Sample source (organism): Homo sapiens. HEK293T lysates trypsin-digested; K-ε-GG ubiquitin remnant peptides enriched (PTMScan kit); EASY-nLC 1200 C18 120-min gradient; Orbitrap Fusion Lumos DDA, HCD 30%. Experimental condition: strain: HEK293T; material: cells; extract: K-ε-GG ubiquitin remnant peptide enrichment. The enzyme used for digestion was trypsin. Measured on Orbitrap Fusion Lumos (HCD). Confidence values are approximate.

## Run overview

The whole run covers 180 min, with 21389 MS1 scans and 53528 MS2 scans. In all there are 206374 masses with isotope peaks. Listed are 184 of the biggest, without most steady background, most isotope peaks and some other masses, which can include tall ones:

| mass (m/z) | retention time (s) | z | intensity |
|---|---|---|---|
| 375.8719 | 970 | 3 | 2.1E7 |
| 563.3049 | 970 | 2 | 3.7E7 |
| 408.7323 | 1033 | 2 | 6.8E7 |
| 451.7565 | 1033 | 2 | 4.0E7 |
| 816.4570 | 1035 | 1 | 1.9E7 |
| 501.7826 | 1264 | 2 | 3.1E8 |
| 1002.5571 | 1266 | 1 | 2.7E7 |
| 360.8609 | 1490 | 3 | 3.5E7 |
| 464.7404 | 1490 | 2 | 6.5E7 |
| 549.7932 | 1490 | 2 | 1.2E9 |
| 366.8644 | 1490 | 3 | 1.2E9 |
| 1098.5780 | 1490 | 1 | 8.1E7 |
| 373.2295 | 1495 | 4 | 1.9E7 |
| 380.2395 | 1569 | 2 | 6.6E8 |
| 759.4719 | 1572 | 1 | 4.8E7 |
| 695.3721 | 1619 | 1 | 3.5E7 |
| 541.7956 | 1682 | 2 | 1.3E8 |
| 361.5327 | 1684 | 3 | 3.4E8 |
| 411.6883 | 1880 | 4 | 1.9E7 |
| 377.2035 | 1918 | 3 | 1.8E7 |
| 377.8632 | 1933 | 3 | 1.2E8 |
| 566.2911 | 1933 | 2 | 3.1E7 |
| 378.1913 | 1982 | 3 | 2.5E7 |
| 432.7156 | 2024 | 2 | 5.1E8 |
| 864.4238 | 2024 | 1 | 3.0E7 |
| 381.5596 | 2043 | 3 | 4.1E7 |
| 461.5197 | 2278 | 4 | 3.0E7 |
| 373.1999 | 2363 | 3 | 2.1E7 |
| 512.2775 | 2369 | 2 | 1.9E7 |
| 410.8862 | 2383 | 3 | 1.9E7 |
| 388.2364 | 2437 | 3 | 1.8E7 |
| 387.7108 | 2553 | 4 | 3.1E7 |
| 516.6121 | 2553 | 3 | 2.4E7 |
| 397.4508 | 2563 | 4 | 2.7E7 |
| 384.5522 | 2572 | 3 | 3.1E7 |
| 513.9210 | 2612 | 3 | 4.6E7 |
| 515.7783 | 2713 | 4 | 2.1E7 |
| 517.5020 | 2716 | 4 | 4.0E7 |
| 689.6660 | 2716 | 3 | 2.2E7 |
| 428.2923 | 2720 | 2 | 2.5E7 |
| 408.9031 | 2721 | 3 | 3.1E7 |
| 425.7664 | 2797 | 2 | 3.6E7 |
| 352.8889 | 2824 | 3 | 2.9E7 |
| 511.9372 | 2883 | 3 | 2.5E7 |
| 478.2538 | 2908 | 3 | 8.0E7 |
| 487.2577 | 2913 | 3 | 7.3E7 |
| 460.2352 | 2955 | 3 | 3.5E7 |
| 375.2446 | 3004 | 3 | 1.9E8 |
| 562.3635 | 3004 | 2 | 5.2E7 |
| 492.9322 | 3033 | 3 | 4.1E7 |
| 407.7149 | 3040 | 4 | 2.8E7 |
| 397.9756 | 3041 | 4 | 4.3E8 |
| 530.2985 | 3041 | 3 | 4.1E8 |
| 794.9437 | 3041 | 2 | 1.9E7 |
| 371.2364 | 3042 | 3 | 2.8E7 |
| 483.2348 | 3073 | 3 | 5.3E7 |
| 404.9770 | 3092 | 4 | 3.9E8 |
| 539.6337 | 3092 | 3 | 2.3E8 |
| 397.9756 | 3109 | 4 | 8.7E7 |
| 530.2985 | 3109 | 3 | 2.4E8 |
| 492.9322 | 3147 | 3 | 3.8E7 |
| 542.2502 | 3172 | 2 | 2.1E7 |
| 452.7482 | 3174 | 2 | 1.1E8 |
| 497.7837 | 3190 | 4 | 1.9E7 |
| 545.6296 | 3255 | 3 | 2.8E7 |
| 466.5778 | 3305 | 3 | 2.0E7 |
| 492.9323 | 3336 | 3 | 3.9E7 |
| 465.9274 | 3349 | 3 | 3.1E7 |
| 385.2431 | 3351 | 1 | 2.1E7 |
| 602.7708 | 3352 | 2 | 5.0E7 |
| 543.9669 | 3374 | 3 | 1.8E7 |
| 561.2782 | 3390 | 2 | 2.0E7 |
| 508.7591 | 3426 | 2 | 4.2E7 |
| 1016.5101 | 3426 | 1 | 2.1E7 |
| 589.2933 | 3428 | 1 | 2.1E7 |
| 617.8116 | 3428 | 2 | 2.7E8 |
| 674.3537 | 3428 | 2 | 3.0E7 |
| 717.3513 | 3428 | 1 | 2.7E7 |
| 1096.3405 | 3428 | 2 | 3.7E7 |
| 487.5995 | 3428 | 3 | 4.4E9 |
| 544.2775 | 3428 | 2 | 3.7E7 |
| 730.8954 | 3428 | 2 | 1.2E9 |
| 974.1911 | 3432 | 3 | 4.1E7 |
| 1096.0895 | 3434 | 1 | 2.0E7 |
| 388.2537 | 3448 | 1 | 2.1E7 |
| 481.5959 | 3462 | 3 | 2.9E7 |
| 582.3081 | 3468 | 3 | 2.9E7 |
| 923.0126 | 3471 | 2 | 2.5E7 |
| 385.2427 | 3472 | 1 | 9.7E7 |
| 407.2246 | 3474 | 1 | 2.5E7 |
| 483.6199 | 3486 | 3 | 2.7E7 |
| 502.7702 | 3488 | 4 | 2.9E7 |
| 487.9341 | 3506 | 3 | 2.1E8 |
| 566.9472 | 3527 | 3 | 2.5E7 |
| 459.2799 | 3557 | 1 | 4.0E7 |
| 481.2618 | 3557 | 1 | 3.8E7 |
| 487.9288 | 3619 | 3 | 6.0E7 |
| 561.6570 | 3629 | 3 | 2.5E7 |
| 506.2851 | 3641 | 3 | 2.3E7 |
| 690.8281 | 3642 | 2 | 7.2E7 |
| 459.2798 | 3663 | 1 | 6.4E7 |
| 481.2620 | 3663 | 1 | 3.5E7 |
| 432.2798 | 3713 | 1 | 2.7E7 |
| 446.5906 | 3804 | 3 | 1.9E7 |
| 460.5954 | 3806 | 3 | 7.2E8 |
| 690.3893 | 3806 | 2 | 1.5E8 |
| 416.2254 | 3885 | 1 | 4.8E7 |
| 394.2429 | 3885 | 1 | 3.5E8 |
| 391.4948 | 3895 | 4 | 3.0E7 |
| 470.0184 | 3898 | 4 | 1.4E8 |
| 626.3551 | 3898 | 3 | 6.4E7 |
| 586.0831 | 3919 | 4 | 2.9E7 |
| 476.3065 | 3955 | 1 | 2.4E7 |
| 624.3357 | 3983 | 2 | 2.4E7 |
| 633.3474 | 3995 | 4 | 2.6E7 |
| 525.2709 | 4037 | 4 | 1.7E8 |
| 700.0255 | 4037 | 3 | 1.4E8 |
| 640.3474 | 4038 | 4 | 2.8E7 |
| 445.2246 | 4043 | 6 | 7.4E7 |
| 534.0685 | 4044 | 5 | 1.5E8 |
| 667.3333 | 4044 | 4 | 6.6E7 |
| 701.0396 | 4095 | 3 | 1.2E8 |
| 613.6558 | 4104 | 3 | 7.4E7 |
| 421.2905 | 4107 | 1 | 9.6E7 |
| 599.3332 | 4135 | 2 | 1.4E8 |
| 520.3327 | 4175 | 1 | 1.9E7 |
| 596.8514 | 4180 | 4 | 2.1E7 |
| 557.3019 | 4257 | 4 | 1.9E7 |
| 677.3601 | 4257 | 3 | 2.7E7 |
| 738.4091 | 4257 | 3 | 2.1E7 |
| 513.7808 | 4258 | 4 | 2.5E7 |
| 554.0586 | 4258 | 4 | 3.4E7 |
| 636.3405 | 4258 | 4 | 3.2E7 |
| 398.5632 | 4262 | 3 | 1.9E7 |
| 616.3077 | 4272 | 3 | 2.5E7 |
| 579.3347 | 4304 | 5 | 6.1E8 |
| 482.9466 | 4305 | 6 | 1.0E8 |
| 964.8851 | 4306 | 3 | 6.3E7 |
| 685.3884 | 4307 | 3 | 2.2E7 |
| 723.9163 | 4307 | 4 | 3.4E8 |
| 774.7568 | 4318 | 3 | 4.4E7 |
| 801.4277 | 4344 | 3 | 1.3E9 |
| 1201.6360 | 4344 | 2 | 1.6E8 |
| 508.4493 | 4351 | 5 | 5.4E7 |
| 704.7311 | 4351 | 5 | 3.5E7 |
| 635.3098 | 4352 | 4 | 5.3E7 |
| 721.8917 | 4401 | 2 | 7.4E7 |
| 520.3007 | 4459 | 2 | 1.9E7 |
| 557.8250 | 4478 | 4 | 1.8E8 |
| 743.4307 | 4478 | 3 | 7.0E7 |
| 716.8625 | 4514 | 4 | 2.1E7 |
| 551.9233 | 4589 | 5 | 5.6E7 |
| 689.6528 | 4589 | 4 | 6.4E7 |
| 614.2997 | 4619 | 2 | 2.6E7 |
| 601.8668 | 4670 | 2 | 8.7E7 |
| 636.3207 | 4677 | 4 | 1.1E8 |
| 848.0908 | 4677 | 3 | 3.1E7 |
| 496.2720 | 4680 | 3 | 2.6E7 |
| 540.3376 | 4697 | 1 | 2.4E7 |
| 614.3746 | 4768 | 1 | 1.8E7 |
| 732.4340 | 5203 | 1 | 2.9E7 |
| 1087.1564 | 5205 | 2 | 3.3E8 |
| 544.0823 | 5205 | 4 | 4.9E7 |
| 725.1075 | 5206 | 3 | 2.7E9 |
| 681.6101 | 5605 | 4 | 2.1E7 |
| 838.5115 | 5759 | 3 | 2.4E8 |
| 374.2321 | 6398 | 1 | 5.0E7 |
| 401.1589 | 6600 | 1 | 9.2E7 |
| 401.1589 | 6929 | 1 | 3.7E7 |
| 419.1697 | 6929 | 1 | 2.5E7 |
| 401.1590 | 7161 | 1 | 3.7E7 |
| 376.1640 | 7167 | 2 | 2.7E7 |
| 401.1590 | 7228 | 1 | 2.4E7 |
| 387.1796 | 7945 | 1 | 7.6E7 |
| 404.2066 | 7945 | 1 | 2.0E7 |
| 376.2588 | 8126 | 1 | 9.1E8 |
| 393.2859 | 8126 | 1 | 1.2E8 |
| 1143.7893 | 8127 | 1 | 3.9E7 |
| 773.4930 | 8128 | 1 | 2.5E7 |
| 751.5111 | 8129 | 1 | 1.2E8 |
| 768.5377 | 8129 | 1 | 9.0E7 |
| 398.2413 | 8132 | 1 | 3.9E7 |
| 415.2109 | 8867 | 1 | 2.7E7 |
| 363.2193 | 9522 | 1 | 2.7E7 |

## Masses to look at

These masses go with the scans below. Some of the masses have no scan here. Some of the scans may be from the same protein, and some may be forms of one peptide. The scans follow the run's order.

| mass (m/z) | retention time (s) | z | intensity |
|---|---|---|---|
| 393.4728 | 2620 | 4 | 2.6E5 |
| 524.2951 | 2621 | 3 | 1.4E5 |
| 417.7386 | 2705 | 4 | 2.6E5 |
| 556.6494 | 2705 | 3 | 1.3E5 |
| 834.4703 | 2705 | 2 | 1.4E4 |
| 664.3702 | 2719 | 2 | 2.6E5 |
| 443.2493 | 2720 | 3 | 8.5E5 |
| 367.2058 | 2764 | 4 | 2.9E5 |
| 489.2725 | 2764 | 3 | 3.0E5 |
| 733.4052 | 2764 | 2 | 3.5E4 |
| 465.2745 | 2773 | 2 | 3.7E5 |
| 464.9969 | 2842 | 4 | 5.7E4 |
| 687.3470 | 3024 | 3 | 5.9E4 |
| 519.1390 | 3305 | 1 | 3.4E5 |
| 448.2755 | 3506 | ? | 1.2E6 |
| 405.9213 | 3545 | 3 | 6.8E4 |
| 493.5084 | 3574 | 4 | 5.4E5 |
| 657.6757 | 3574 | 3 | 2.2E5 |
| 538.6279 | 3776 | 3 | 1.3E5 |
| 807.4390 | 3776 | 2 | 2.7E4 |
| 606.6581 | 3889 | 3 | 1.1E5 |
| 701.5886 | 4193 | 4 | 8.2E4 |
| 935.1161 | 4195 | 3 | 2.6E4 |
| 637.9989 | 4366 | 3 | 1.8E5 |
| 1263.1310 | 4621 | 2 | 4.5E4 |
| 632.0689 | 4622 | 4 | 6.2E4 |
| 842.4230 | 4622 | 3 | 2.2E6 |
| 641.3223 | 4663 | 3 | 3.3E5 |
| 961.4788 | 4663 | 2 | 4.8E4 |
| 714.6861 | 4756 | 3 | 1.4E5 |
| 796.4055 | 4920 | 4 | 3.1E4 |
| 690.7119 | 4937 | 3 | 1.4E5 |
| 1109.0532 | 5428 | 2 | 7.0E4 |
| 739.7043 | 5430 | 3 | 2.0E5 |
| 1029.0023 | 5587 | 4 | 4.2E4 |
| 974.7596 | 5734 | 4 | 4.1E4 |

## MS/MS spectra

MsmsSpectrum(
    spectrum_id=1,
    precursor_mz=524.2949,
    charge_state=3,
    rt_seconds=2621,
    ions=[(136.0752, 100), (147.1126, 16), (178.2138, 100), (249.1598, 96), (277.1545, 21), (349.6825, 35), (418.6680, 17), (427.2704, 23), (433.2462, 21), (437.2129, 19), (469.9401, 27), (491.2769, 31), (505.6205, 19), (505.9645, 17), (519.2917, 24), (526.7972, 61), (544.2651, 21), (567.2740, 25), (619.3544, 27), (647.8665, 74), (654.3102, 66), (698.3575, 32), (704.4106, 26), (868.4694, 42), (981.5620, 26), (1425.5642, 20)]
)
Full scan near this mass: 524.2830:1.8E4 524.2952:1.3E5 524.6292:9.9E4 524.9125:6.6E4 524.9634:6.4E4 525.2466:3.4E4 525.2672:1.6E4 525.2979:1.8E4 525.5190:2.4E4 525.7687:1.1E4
Assignment: YLK(gg)ALGIHQTGQK - very high, 99%
Source protein: Transcriptional regulator QRICH1 (QRICH1, Q2TAL8)
Fragment ions:
147.11  y1
433.25  y4
698.36  y6
349.68  y6^2+
868.47  y8
981.56  y9
491.28  y9^2+
526.80  y10^2+
647.87  y11^2+
704.41  y12^2+
469.94  y12^3+
277.15  b2
519.29  b3
544.27  y5-NH3
249.16  a2
136.08  Y immonium

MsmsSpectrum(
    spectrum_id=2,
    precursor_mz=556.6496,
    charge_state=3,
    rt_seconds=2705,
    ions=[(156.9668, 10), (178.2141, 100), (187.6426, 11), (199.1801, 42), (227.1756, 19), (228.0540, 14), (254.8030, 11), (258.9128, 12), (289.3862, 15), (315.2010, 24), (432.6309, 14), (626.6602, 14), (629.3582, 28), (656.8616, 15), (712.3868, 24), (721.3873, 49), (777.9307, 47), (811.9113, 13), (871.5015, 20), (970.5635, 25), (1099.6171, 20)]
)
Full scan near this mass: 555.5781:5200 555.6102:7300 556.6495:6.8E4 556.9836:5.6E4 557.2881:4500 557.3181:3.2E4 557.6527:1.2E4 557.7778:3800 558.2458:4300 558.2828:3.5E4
Assignment: ILENVEVK(gg)GEKPAK - high, 95%
Source protein: Peptidyl-prolyl cis-trans isomerase D (PPID, Q08752)
Fragment ions:
315.20  y3
629.36  y6
871.50  y7
970.56  y8
1099.62  y9
656.86  y11^2+
721.39  y12^2+
777.93  y13^2+
227.18  b2
712.39  y12-H2O^2+
199.18  a2

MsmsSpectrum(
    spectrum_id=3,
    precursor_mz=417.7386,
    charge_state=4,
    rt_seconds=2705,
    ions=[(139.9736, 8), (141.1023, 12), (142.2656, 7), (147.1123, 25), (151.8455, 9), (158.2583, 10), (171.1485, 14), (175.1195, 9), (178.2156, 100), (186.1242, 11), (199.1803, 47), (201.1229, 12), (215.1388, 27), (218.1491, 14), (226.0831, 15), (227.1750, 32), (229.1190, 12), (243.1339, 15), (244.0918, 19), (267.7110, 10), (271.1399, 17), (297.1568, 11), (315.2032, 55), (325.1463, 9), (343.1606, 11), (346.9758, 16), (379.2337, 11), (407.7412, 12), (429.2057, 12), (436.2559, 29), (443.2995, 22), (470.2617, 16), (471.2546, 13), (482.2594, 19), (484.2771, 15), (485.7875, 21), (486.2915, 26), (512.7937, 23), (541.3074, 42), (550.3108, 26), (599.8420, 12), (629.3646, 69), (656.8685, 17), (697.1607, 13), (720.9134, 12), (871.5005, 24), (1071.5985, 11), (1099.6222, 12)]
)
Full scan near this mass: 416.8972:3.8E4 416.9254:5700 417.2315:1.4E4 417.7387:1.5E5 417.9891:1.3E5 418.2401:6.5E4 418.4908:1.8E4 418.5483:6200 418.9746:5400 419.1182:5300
Same neutral mass as scan 2, in a different charge state and at about the same time. The peaks in common include that scan's b2, y3, y6, y7, y9 and y11^2+.
Assignment: ILENVEVK(gg)GEKPAK - very high, 99%
Source protein: Peptidyl-prolyl cis-trans isomerase D (PPID, Q08752)
Fragment ions:
147.11  y1
218.15  y2
315.20  y3
443.30  y4
629.36  y6
871.50  y7
436.26  y7^2+
485.79  y8^2+
1099.62  y9
550.31  y9^2+
599.84  y10^2+
656.87  y11^2+
227.18  b2
470.26  b4
484.28  b12^3+
201.12  y2-NH3
541.31  y9-H2O^2+
199.18  a2
215.14  internal-LE-CO
226.08  internal-EN-H2O
229.12  internal-VE
243.13  internal-LE
244.09  internal-EN
343.16  internal-ENV
471.25  internal-EVK(gg)

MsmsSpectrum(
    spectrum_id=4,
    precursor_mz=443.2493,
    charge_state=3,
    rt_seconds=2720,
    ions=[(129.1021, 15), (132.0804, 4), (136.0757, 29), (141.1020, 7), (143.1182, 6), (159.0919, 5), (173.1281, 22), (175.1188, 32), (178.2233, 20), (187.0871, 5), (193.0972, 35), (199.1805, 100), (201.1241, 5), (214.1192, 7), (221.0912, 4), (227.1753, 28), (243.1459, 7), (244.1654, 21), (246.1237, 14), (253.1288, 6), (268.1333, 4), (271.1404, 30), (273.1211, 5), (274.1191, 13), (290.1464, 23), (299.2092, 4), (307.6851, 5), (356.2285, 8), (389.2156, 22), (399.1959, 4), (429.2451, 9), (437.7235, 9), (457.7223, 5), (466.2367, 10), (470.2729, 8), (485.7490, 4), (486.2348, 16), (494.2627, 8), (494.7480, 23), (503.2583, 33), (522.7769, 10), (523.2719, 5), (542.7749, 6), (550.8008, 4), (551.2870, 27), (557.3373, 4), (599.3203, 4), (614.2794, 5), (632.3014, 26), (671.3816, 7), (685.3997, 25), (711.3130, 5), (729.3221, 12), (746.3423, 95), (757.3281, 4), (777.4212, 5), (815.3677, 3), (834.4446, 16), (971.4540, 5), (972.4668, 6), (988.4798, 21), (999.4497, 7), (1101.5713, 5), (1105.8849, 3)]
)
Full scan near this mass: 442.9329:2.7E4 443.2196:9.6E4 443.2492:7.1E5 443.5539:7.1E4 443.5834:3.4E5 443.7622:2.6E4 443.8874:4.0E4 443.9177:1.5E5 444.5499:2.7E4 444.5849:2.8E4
Assignment: LILK(gg)NENVDR - very high, 99%
Source protein: Outer mitochondrial transmembrane helix translocase (ATAD1, Q8NBU5)
Fragment ions:
175.12  y1
290.15  y2
389.22  y3
503.26  y4
632.30  y5
746.34  y6
988.48  y7
494.75  y7^2+
1101.57  y8
551.29  y8^2+
227.18  b2
470.27  b7^2+
273.12  y2-NH3
486.23  y4-NH3
729.32  y6-NH3
971.45  y7-NH3
542.77  y8-NH3^2+
599.32  y9-NH3^2+
199.18  a2
214.12  internal-NV
356.23  internal-LK(gg)

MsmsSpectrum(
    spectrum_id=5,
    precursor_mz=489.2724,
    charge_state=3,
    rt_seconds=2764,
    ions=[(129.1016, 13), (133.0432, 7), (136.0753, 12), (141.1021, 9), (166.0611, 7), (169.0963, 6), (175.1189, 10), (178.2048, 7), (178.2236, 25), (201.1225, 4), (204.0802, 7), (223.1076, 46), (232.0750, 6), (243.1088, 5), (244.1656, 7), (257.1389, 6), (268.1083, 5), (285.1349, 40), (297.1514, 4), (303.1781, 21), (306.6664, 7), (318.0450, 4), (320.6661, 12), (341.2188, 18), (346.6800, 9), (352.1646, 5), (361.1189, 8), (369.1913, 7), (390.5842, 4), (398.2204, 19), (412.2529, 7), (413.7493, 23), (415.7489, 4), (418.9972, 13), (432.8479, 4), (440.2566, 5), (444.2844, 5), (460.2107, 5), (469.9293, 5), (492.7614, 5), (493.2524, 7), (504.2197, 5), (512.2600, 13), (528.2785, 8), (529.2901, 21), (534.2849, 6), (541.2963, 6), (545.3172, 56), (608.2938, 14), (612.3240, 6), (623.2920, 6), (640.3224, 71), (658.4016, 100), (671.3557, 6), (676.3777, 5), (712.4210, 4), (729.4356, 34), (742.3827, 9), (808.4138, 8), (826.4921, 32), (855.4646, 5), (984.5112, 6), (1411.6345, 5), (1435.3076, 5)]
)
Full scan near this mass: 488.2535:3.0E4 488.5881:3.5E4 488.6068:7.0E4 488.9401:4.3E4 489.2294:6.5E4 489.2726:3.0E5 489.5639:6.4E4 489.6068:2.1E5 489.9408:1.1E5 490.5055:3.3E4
Assignment: FHINQPALK(gg)QR - very high, 99%
Source protein: Outer mitochondrial transmembrane helix translocase (ATAD1, Q8NBU5)
Fragment ions:
175.12  y1
303.18  y2
545.32  y3
658.40  y4
729.44  y5
826.49  y6
413.75  y6^2+
285.13  b2
398.22  b3
512.26  b4
640.32  b5
320.67  b5^2+
369.19  b6^2+
808.41  b7
623.29  b5-NH3
257.14  a2
612.32  a5
141.10  internal-PA-CO
169.10  internal-PA
243.11  internal-NQ
493.25  internal-HINQ

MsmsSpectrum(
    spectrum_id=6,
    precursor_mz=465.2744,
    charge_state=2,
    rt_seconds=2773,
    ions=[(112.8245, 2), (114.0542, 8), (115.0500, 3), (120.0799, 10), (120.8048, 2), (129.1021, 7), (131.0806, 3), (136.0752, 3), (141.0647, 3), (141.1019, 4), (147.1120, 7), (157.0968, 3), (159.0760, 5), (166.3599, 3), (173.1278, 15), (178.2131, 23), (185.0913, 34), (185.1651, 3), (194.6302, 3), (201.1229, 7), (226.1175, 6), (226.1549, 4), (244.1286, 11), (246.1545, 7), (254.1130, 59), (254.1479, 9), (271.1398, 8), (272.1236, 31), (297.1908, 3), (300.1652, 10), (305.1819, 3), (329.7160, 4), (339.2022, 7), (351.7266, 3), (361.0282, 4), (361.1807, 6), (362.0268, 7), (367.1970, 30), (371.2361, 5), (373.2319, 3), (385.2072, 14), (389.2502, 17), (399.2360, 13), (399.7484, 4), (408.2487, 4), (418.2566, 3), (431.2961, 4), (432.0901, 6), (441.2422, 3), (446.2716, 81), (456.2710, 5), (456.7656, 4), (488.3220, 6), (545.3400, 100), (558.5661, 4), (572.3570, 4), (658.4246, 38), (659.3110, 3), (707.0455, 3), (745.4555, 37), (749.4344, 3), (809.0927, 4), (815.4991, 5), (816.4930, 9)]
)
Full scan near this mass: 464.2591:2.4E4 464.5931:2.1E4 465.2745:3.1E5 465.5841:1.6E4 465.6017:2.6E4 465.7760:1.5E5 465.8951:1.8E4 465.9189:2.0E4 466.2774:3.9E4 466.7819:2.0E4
Assignment: (ac)-AASLVGK(gg)K - high, 85%; alternatively (ac)-AASLVGKK(gg) - very low, 10%
Same sequence; the site is what is uncertain.
Source protein: Inosine triphosphate pyrophosphatase (ITPA, Q9BY32)
Fragment ions for the leading candidate:
147.11  y1
389.25  y2
446.27  y3
545.34  y4
658.42  y5
329.72  y5^2+
745.46  y6
373.23  y6^2+
816.49  y7
114.05  b1
185.09  b2
272.12  b3
385.21  b4
129.10  y1-H2O
399.75  y7-H2O^2+
254.11  b3-H2O
367.20  b4-H2O
157.10  a2
244.13  a3
456.27  precursor-H2O^2+
456.77  precursor-NH3^2+
131.08  internal-AS-CO
141.06  internal-AS-H2O
159.08  internal-AS
173.13  internal-SL-CO
201.12  internal-SL
300.17  internal-GK(gg)
399.24  internal-VGK(gg)

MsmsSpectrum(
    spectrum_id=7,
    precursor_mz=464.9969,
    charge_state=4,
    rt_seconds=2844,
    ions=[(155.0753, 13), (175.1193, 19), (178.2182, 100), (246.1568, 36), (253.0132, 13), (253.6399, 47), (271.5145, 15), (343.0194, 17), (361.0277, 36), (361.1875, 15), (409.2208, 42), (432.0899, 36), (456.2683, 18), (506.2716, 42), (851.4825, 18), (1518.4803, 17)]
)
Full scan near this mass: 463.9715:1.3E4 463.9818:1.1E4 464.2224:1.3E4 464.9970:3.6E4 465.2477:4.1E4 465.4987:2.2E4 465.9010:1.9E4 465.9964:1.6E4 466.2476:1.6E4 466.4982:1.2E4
Assignment: K(gg)KYGLFKEENPYAR - low, 45%; alternatively KK(gg)YGLFKEENPYAR - very low, 35%; alternatively KKYGLFK(gg)EENPYAR - very low, 5%
Same sequence; the site is what is uncertain.
Source protein: Pituitary tumor-transforming gene 1 protein-interacting protein (PTTG1IP, P53801)
Fragment ions for the leading candidate:
175.12  y1
246.16  y2
409.22  y3
506.27  y4
253.64  y4^2+
851.48  b6

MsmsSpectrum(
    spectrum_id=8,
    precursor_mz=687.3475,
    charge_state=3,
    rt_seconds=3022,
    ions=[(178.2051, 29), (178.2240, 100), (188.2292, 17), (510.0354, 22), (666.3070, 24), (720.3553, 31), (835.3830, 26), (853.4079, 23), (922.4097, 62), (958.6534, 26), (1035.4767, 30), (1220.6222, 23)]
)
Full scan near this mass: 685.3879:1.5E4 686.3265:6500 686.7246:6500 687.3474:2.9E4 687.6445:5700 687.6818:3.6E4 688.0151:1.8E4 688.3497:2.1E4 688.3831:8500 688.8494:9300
Assignment: KINPENSK(gg)LSDLDSETR - low, 55%; alternatively K(gg)INPENSKLSDLDSETR - very low, 35%
Same sequence; the site is what is uncertain.
Source protein: Nuclear migration protein nudC (NUDC, Q9Y266)
Fragment ions for the leading candidate:
720.36  y6
835.38  y7
922.41  y8
1035.48  y9

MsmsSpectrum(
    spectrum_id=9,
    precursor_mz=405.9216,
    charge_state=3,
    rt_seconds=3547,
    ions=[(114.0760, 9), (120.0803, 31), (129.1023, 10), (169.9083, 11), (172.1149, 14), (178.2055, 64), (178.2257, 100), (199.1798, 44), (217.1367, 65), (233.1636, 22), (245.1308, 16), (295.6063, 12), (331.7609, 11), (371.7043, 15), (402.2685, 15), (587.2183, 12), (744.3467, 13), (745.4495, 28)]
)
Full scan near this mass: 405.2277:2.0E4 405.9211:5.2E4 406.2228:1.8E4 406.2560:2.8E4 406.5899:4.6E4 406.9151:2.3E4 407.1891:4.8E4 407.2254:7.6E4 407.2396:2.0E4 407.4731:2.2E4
Assignment: MILITK(gg)AAIK - moderate, 75%; alternatively other - very low, 25%
Source protein: SR-related and CTD-associated factor 4 (SCAF4, O95104), if the peptide is right
Fragment ions:
402.27  y4
745.45  y6
245.13  b2
129.10  y1-H2O
217.14  a2

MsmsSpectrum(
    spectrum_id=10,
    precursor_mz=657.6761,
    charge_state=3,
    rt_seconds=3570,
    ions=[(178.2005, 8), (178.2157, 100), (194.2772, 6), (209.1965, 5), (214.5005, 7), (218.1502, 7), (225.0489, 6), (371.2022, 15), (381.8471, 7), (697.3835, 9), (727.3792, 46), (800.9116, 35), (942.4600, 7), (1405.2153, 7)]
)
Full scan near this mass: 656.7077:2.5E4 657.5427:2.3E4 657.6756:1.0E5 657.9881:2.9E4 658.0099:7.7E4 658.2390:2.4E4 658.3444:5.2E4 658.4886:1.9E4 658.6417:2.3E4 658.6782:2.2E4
Assignment: AGK(gg)FPSLLTHNENMVAK - high, 90%
Source protein: Large ribosomal subunit protein uL1 (RPL10A, P62906)
Fragment ions:
218.15  y2
727.38  y13^2+
800.91  y14^2+
371.20  b3

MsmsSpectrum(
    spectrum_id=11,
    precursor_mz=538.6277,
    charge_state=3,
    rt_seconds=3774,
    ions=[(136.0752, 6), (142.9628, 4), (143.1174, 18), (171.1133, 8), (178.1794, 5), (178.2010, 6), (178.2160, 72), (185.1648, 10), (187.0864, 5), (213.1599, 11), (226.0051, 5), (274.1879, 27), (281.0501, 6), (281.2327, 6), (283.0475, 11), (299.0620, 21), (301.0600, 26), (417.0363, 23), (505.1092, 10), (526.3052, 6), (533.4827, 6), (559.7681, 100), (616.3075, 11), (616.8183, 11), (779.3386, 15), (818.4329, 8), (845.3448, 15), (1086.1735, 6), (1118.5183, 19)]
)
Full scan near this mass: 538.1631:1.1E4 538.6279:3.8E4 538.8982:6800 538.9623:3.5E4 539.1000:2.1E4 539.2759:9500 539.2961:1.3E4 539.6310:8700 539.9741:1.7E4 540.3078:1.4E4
Assignment: GLVLLPK(gg)TEC(cam)DVR - high, 90%
Source protein: Coronin-7 (CORO7, P57737)
Fragment ions:
274.19  y2
779.34  y6
1118.52  y8
559.77  y8^2+
616.31  y9^2+
171.11  b2
143.12  a2
185.16  internal-LV-CO
213.16  internal-LV
845.34  internal-PK(gg)TEC(cam)D

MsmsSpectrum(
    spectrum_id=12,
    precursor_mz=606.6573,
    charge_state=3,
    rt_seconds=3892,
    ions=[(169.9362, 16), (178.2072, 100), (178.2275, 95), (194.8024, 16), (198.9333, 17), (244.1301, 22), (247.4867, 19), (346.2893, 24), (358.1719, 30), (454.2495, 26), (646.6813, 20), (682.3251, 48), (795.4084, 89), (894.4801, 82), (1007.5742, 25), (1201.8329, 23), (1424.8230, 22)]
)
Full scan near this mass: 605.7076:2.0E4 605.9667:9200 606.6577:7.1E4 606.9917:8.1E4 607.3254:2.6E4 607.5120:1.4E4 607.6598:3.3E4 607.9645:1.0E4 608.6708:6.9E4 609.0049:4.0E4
Assignment: K(gg)DPNK(gg)LVLC(cam)EVFK - low, 40%; alternatively other - low, 60%
Source protein: Glutamine synthetase (GLUL, P15104), if the peptide is right
Fragment ions:
682.33  y5
795.41  y6
894.48  y7
1007.57  y8
358.17  b2

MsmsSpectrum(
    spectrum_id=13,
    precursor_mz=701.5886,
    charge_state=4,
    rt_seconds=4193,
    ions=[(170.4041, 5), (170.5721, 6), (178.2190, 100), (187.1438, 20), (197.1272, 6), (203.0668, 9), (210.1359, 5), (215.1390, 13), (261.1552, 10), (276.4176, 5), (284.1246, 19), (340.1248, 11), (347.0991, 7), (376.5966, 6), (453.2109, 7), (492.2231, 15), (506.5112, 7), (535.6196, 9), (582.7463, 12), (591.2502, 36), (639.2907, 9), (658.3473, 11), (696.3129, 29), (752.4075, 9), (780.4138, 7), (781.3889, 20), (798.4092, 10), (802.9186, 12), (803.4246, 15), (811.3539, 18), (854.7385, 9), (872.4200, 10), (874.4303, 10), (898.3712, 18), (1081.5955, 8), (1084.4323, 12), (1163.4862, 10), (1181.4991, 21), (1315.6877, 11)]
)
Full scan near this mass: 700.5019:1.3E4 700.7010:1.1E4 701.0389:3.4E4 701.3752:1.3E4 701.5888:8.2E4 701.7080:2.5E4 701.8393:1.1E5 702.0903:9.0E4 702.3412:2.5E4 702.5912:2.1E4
Assignment: DSHITNLK(gg)GLNLTTPGESDGFC(cam)ANK - very high, 99%
Source protein: Coronin-7 (CORO7, P57737)
Fragment ions:
261.16  y2
492.22  y4
639.29  y5
696.31  y6
811.35  y7
898.37  y8
1084.43  y10
1181.50  y11
591.25  y11^2+
203.07  b2
340.12  b3
453.21  b4
781.39  b7
1163.49  y11-H2O
582.75  y11-NH3^2+
752.41  b13-H2O^2+
802.92  b14-H2O^2+
803.42  b14-NH3^2+
187.14  internal-IT-CO
197.13  internal-IT-H2O
215.14  internal-IT
284.12  internal-PGE

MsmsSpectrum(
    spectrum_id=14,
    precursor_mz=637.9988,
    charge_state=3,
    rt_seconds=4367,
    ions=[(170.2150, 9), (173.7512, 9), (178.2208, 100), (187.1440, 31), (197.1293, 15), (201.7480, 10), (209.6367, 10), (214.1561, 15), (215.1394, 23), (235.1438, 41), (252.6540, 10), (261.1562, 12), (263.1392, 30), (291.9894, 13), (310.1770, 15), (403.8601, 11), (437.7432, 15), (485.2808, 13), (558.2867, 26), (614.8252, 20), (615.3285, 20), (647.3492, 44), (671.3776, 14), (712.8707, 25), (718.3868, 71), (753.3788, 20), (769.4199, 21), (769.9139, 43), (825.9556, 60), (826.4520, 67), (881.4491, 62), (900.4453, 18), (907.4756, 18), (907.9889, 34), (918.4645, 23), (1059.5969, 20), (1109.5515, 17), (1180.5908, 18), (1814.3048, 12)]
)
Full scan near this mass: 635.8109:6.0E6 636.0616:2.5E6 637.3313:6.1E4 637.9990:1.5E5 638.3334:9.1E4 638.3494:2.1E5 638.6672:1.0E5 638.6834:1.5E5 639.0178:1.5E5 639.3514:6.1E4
Assignment: QLFLETADLYATK(gg)ER - high, 90%
Source protein: Golgi pH regulator A (GPR89A, B7ZAQ6)
Fragment ions:
647.35  y4
718.39  y5
881.45  y6
1109.55  y8
1180.59  y9
918.46  b8
753.38  y12-H2O^2+
485.28  b4-NH3
900.45  b8-H2O
214.16  a2

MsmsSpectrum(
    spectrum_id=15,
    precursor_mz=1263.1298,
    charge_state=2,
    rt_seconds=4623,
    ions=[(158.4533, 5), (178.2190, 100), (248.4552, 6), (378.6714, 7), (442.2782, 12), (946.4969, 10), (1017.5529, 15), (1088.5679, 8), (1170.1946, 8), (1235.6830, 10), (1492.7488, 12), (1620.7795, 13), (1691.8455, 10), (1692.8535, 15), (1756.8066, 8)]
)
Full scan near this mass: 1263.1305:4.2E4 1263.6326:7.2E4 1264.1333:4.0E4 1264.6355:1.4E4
Assignment: TGASFQK(gg)AQQEFAAGVFSNPAVR - high, 90%
Source protein: Secretory carrier-associated membrane protein 3 (SCAMP3, O14828)
Fragment ions:
442.28  y4
946.50  y9
1017.55  y10
1088.57  y11
1492.75  y14
1691.85  y16
1692.85  y16 M+1

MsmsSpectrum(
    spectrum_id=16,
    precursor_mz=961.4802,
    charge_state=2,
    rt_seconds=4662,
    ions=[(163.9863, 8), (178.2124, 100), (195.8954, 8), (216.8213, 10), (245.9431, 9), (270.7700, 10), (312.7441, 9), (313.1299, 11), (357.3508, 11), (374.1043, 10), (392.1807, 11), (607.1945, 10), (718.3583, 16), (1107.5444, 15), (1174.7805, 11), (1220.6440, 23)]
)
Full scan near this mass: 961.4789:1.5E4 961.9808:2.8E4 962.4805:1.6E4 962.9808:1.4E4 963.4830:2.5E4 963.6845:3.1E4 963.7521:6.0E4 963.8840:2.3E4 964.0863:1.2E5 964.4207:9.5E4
Assignment: LYDFYLFK(gg)C(cam)PQSVK - high, 90%
Source protein: Transcriptional regulator QRICH1 (QRICH1, Q2TAL8)
Fragment ions:
718.36  y6
1107.54  y8
1220.64  y9
392.18  b3

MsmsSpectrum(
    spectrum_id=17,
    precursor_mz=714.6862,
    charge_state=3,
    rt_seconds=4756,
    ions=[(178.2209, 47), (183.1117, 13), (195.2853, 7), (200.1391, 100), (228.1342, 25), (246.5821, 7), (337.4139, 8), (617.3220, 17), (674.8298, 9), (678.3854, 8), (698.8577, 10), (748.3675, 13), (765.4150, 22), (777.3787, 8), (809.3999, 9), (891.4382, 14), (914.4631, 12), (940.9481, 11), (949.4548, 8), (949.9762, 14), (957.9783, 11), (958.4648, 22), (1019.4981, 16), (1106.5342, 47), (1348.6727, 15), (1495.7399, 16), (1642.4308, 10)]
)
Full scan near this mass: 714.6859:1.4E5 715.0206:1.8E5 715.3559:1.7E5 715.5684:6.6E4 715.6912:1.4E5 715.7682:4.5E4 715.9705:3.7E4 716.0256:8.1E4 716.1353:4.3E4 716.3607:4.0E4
Assignment: NIGNTFFK(gg)SQNWEMAIK - high, 90%
Source protein: Peptidyl-prolyl cis-trans isomerase D (PPID, Q08752)
Fragment ions:
891.44  y7
1019.50  y8
1106.53  y9
1348.67  y10
674.83  y10^2+
1495.74  y11
748.37  y11^2+
957.98  y15^2+
228.13  b2
949.45  y15-NH3^2+
200.14  a2

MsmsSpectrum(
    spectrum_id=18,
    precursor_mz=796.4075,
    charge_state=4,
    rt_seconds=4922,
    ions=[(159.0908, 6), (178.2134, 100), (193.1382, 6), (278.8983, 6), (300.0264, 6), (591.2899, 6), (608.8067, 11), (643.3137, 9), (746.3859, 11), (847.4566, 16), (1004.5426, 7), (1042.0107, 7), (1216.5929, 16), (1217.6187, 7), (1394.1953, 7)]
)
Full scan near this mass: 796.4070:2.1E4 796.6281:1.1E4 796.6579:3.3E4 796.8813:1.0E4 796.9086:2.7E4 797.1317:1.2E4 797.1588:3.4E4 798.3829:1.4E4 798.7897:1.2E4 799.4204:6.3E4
Assignment: LK(gg)LQGHQDQIFSLAWSPDGQQLATVC(cam)K - low, 60%; alternatively other - low, 40%
Source protein: Coronin-7 (CORO7, P57737), if the peptide is right
Fragment ions:
1216.59  y11
608.81  y11^2+
847.46  b14^2+
643.31  y12-H2O^2+
746.39  b12-H2O^2+
159.09  W immonium

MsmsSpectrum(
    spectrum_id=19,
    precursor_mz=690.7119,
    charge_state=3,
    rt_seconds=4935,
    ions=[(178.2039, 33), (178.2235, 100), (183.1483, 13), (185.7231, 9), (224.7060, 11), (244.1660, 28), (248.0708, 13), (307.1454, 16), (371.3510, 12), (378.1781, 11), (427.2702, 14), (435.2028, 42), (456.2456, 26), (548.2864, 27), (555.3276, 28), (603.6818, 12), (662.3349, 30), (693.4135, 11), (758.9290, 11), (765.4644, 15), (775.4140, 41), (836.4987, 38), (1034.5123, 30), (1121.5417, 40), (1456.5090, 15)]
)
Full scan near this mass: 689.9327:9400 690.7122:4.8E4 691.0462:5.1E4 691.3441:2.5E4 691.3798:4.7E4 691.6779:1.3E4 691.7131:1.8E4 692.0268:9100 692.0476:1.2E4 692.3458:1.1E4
Assignment: AK(gg)LQPIALSC(cam)VLNIGAC(cam)K - very high, 99%
Source protein: Peptidyl-prolyl cis-trans isomerase D (PPID, Q08752)
Fragment ions:
307.15  y2
378.18  y3
435.20  y4
548.29  y5
662.33  y6
775.41  y7
1034.51  y9
1121.54  y10
427.27  b3
555.33  b4
765.46  b6
836.50  b7
248.07  internal-SC(cam)

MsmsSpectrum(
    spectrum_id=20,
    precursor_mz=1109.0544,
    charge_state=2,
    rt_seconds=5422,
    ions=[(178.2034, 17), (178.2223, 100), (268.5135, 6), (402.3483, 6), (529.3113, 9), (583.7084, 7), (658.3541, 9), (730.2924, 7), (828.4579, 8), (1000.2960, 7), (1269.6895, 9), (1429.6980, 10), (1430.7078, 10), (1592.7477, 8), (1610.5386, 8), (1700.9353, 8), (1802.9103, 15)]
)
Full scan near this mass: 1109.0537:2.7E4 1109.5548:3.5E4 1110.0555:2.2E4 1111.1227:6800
Assignment: GGAQTPLYC(cam)ALQEGIEPLSGR - high, 90%
Source protein: Dehydrogenase/reductase SDR family member 13 (DHRS13, Q6UX07)
Fragment ions:
529.31  y5
658.35  y6
828.46  y8
1269.69  y12
1429.70  y13
1592.75  y14
1802.91  y16
1430.71  y13 M+1

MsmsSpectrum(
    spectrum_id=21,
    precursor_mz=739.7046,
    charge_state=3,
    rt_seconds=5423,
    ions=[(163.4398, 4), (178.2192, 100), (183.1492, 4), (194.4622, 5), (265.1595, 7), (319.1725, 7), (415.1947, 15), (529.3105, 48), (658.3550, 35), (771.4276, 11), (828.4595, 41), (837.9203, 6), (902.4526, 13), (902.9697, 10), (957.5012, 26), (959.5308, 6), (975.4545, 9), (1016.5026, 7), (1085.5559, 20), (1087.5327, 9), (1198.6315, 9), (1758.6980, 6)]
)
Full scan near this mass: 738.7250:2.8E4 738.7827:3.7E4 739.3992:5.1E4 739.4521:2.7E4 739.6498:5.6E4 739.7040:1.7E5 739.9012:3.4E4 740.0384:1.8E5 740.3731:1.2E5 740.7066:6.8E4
The same neutral mass as scan 20, in a different charge state and at about the same time. Shared peaks include that scan's y5, y6 and y8.
Assignment: GGAQTPLYC(cam)ALQEGIEPLSGR - very high, 99%
Source protein: Dehydrogenase/reductase SDR family member 13 (DHRS13, Q6UX07)
Fragment ions:
319.17  y3
529.31  y5
265.16  y5^2+
658.36  y6
771.43  y7
828.46  y8
957.50  y9
1085.56  y10
1198.63  y11
1016.50  y18^2+
415.19  b5

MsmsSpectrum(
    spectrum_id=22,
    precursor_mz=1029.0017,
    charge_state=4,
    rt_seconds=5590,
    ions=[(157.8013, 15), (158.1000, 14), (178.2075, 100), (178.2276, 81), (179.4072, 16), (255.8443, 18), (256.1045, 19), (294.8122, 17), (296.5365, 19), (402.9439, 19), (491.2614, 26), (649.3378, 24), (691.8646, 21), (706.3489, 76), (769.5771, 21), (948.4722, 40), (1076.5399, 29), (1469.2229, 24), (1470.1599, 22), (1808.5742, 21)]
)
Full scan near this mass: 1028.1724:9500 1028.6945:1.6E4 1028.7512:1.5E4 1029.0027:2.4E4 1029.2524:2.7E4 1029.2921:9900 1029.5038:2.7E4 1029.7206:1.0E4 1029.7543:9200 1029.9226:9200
Assignment: unidentified

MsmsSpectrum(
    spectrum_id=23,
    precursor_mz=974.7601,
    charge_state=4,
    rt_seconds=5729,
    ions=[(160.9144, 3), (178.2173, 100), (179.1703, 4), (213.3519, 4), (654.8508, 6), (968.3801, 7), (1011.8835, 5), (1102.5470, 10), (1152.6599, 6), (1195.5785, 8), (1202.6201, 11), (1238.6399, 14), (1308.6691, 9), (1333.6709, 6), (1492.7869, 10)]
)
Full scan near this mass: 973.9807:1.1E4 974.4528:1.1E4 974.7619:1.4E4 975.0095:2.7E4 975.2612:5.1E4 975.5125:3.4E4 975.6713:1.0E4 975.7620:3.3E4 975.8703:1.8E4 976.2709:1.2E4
Assignment: unidentified

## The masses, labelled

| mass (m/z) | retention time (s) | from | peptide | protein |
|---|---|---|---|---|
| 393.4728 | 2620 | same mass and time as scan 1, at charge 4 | YLK(gg)ALGIHQTGQK | QRICH1 |
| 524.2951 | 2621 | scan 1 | YLK(gg)ALGIHQTGQK | QRICH1 |
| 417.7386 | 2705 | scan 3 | ILENVEVK(gg)GEKPAK | PPID |
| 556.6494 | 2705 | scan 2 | ILENVEVK(gg)GEKPAK | PPID |
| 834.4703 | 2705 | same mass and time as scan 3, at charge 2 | ILENVEVK(gg)GEKPAK | PPID |
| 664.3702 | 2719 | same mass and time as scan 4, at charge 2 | LILK(gg)NENVDR | ATAD1 |
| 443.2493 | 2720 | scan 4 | LILK(gg)NENVDR | ATAD1 |
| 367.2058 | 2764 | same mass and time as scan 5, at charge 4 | FHINQPALK(gg)QR | ATAD1 |
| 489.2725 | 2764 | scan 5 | FHINQPALK(gg)QR | ATAD1 |
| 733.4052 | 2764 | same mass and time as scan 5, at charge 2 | FHINQPALK(gg)QR | ATAD1 |
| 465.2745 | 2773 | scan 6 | (ac)-AASLVGK(gg)K (site uncertain) | ITPA |
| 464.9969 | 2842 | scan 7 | K(gg)KYGLFKEENPYAR (site uncertain) | PTTG1IP |
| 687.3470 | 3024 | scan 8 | KINPENSK(gg)LSDLDSETR (site uncertain) | NUDC |
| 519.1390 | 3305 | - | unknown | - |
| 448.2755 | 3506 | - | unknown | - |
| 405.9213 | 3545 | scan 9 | MILITK(gg)AAIK (uncertain) | SCAF4, if the peptide is right |
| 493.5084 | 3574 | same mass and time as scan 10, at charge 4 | AGK(gg)FPSLLTHNENMVAK | RPL10A |
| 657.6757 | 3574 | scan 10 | AGK(gg)FPSLLTHNENMVAK | RPL10A |
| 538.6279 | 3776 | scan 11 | GLVLLPK(gg)TEC(cam)DVR | CORO7 |
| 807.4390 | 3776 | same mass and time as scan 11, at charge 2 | GLVLLPK(gg)TEC(cam)DVR | CORO7 |
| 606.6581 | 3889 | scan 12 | K(gg)DPNK(gg)LVLC(cam)EVFK (only a guess) | GLUL, if the peptide is right |
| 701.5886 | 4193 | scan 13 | DSHITNLK(gg)GLNLTTPGESDGFC(cam)ANK | CORO7 |
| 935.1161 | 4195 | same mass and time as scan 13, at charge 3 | DSHITNLK(gg)GLNLTTPGESDGFC(cam)ANK | CORO7 |
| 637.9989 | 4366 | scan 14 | QLFLETADLYATK(gg)ER | GPR89A |
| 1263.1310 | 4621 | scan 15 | TGASFQK(gg)AQQEFAAGVFSNPAVR | SCAMP3 |
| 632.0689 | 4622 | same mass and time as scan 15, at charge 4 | TGASFQK(gg)AQQEFAAGVFSNPAVR | SCAMP3 |
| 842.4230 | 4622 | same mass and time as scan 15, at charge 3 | TGASFQK(gg)AQQEFAAGVFSNPAVR | SCAMP3 |
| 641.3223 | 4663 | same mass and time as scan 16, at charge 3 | LYDFYLFK(gg)C(cam)PQSVK | QRICH1 |
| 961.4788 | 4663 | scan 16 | LYDFYLFK(gg)C(cam)PQSVK | QRICH1 |
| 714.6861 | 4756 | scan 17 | NIGNTFFK(gg)SQNWEMAIK | PPID |
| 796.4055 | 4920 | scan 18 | LK(gg)LQGHQDQIFSLAWSPDGQQLATVC(cam)K (uncertain) | CORO7, if the peptide is right |
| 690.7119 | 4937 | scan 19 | AK(gg)LQPIALSC(cam)VLNIGAC(cam)K | PPID |
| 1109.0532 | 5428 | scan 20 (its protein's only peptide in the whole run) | GGAQTPLYC(cam)ALQEGIEPLSGR | DHRS13 (rests on one peptide) |
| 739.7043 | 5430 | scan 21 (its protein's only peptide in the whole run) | GGAQTPLYC(cam)ALQEGIEPLSGR | DHRS13 (rests on one peptide) |
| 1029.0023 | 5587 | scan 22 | unknown | - |
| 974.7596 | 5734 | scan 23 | unknown | - |

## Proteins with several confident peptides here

- Scans 1 and 16: 2 peptides of Transcriptional regulator QRICH1 (QRICH1, Q2TAL8). These scans cover residues 670-682 and 705-718 of its 776 residues.
- Scans 2, 3, 17 and 19: 3 peptides of Peptidyl-prolyl cis-trans isomerase D (PPID, Q08752). These scans cover residues 161-174, 228-244 and 266-283 of its 370 residues.
- Scans 4 and 5: 2 peptides of Outer mitochondrial transmembrane helix translocase (ATAD1, Q8NBU5). These scans cover residues 255-265 and 271-280 of its 361 residues.
- Scans 11 and 13: 2 peptides of Coronin-7 (CORO7, P57737). These scans cover residues 484-508 and 781-793 of its 925 residues. Scan 18 may belong here too.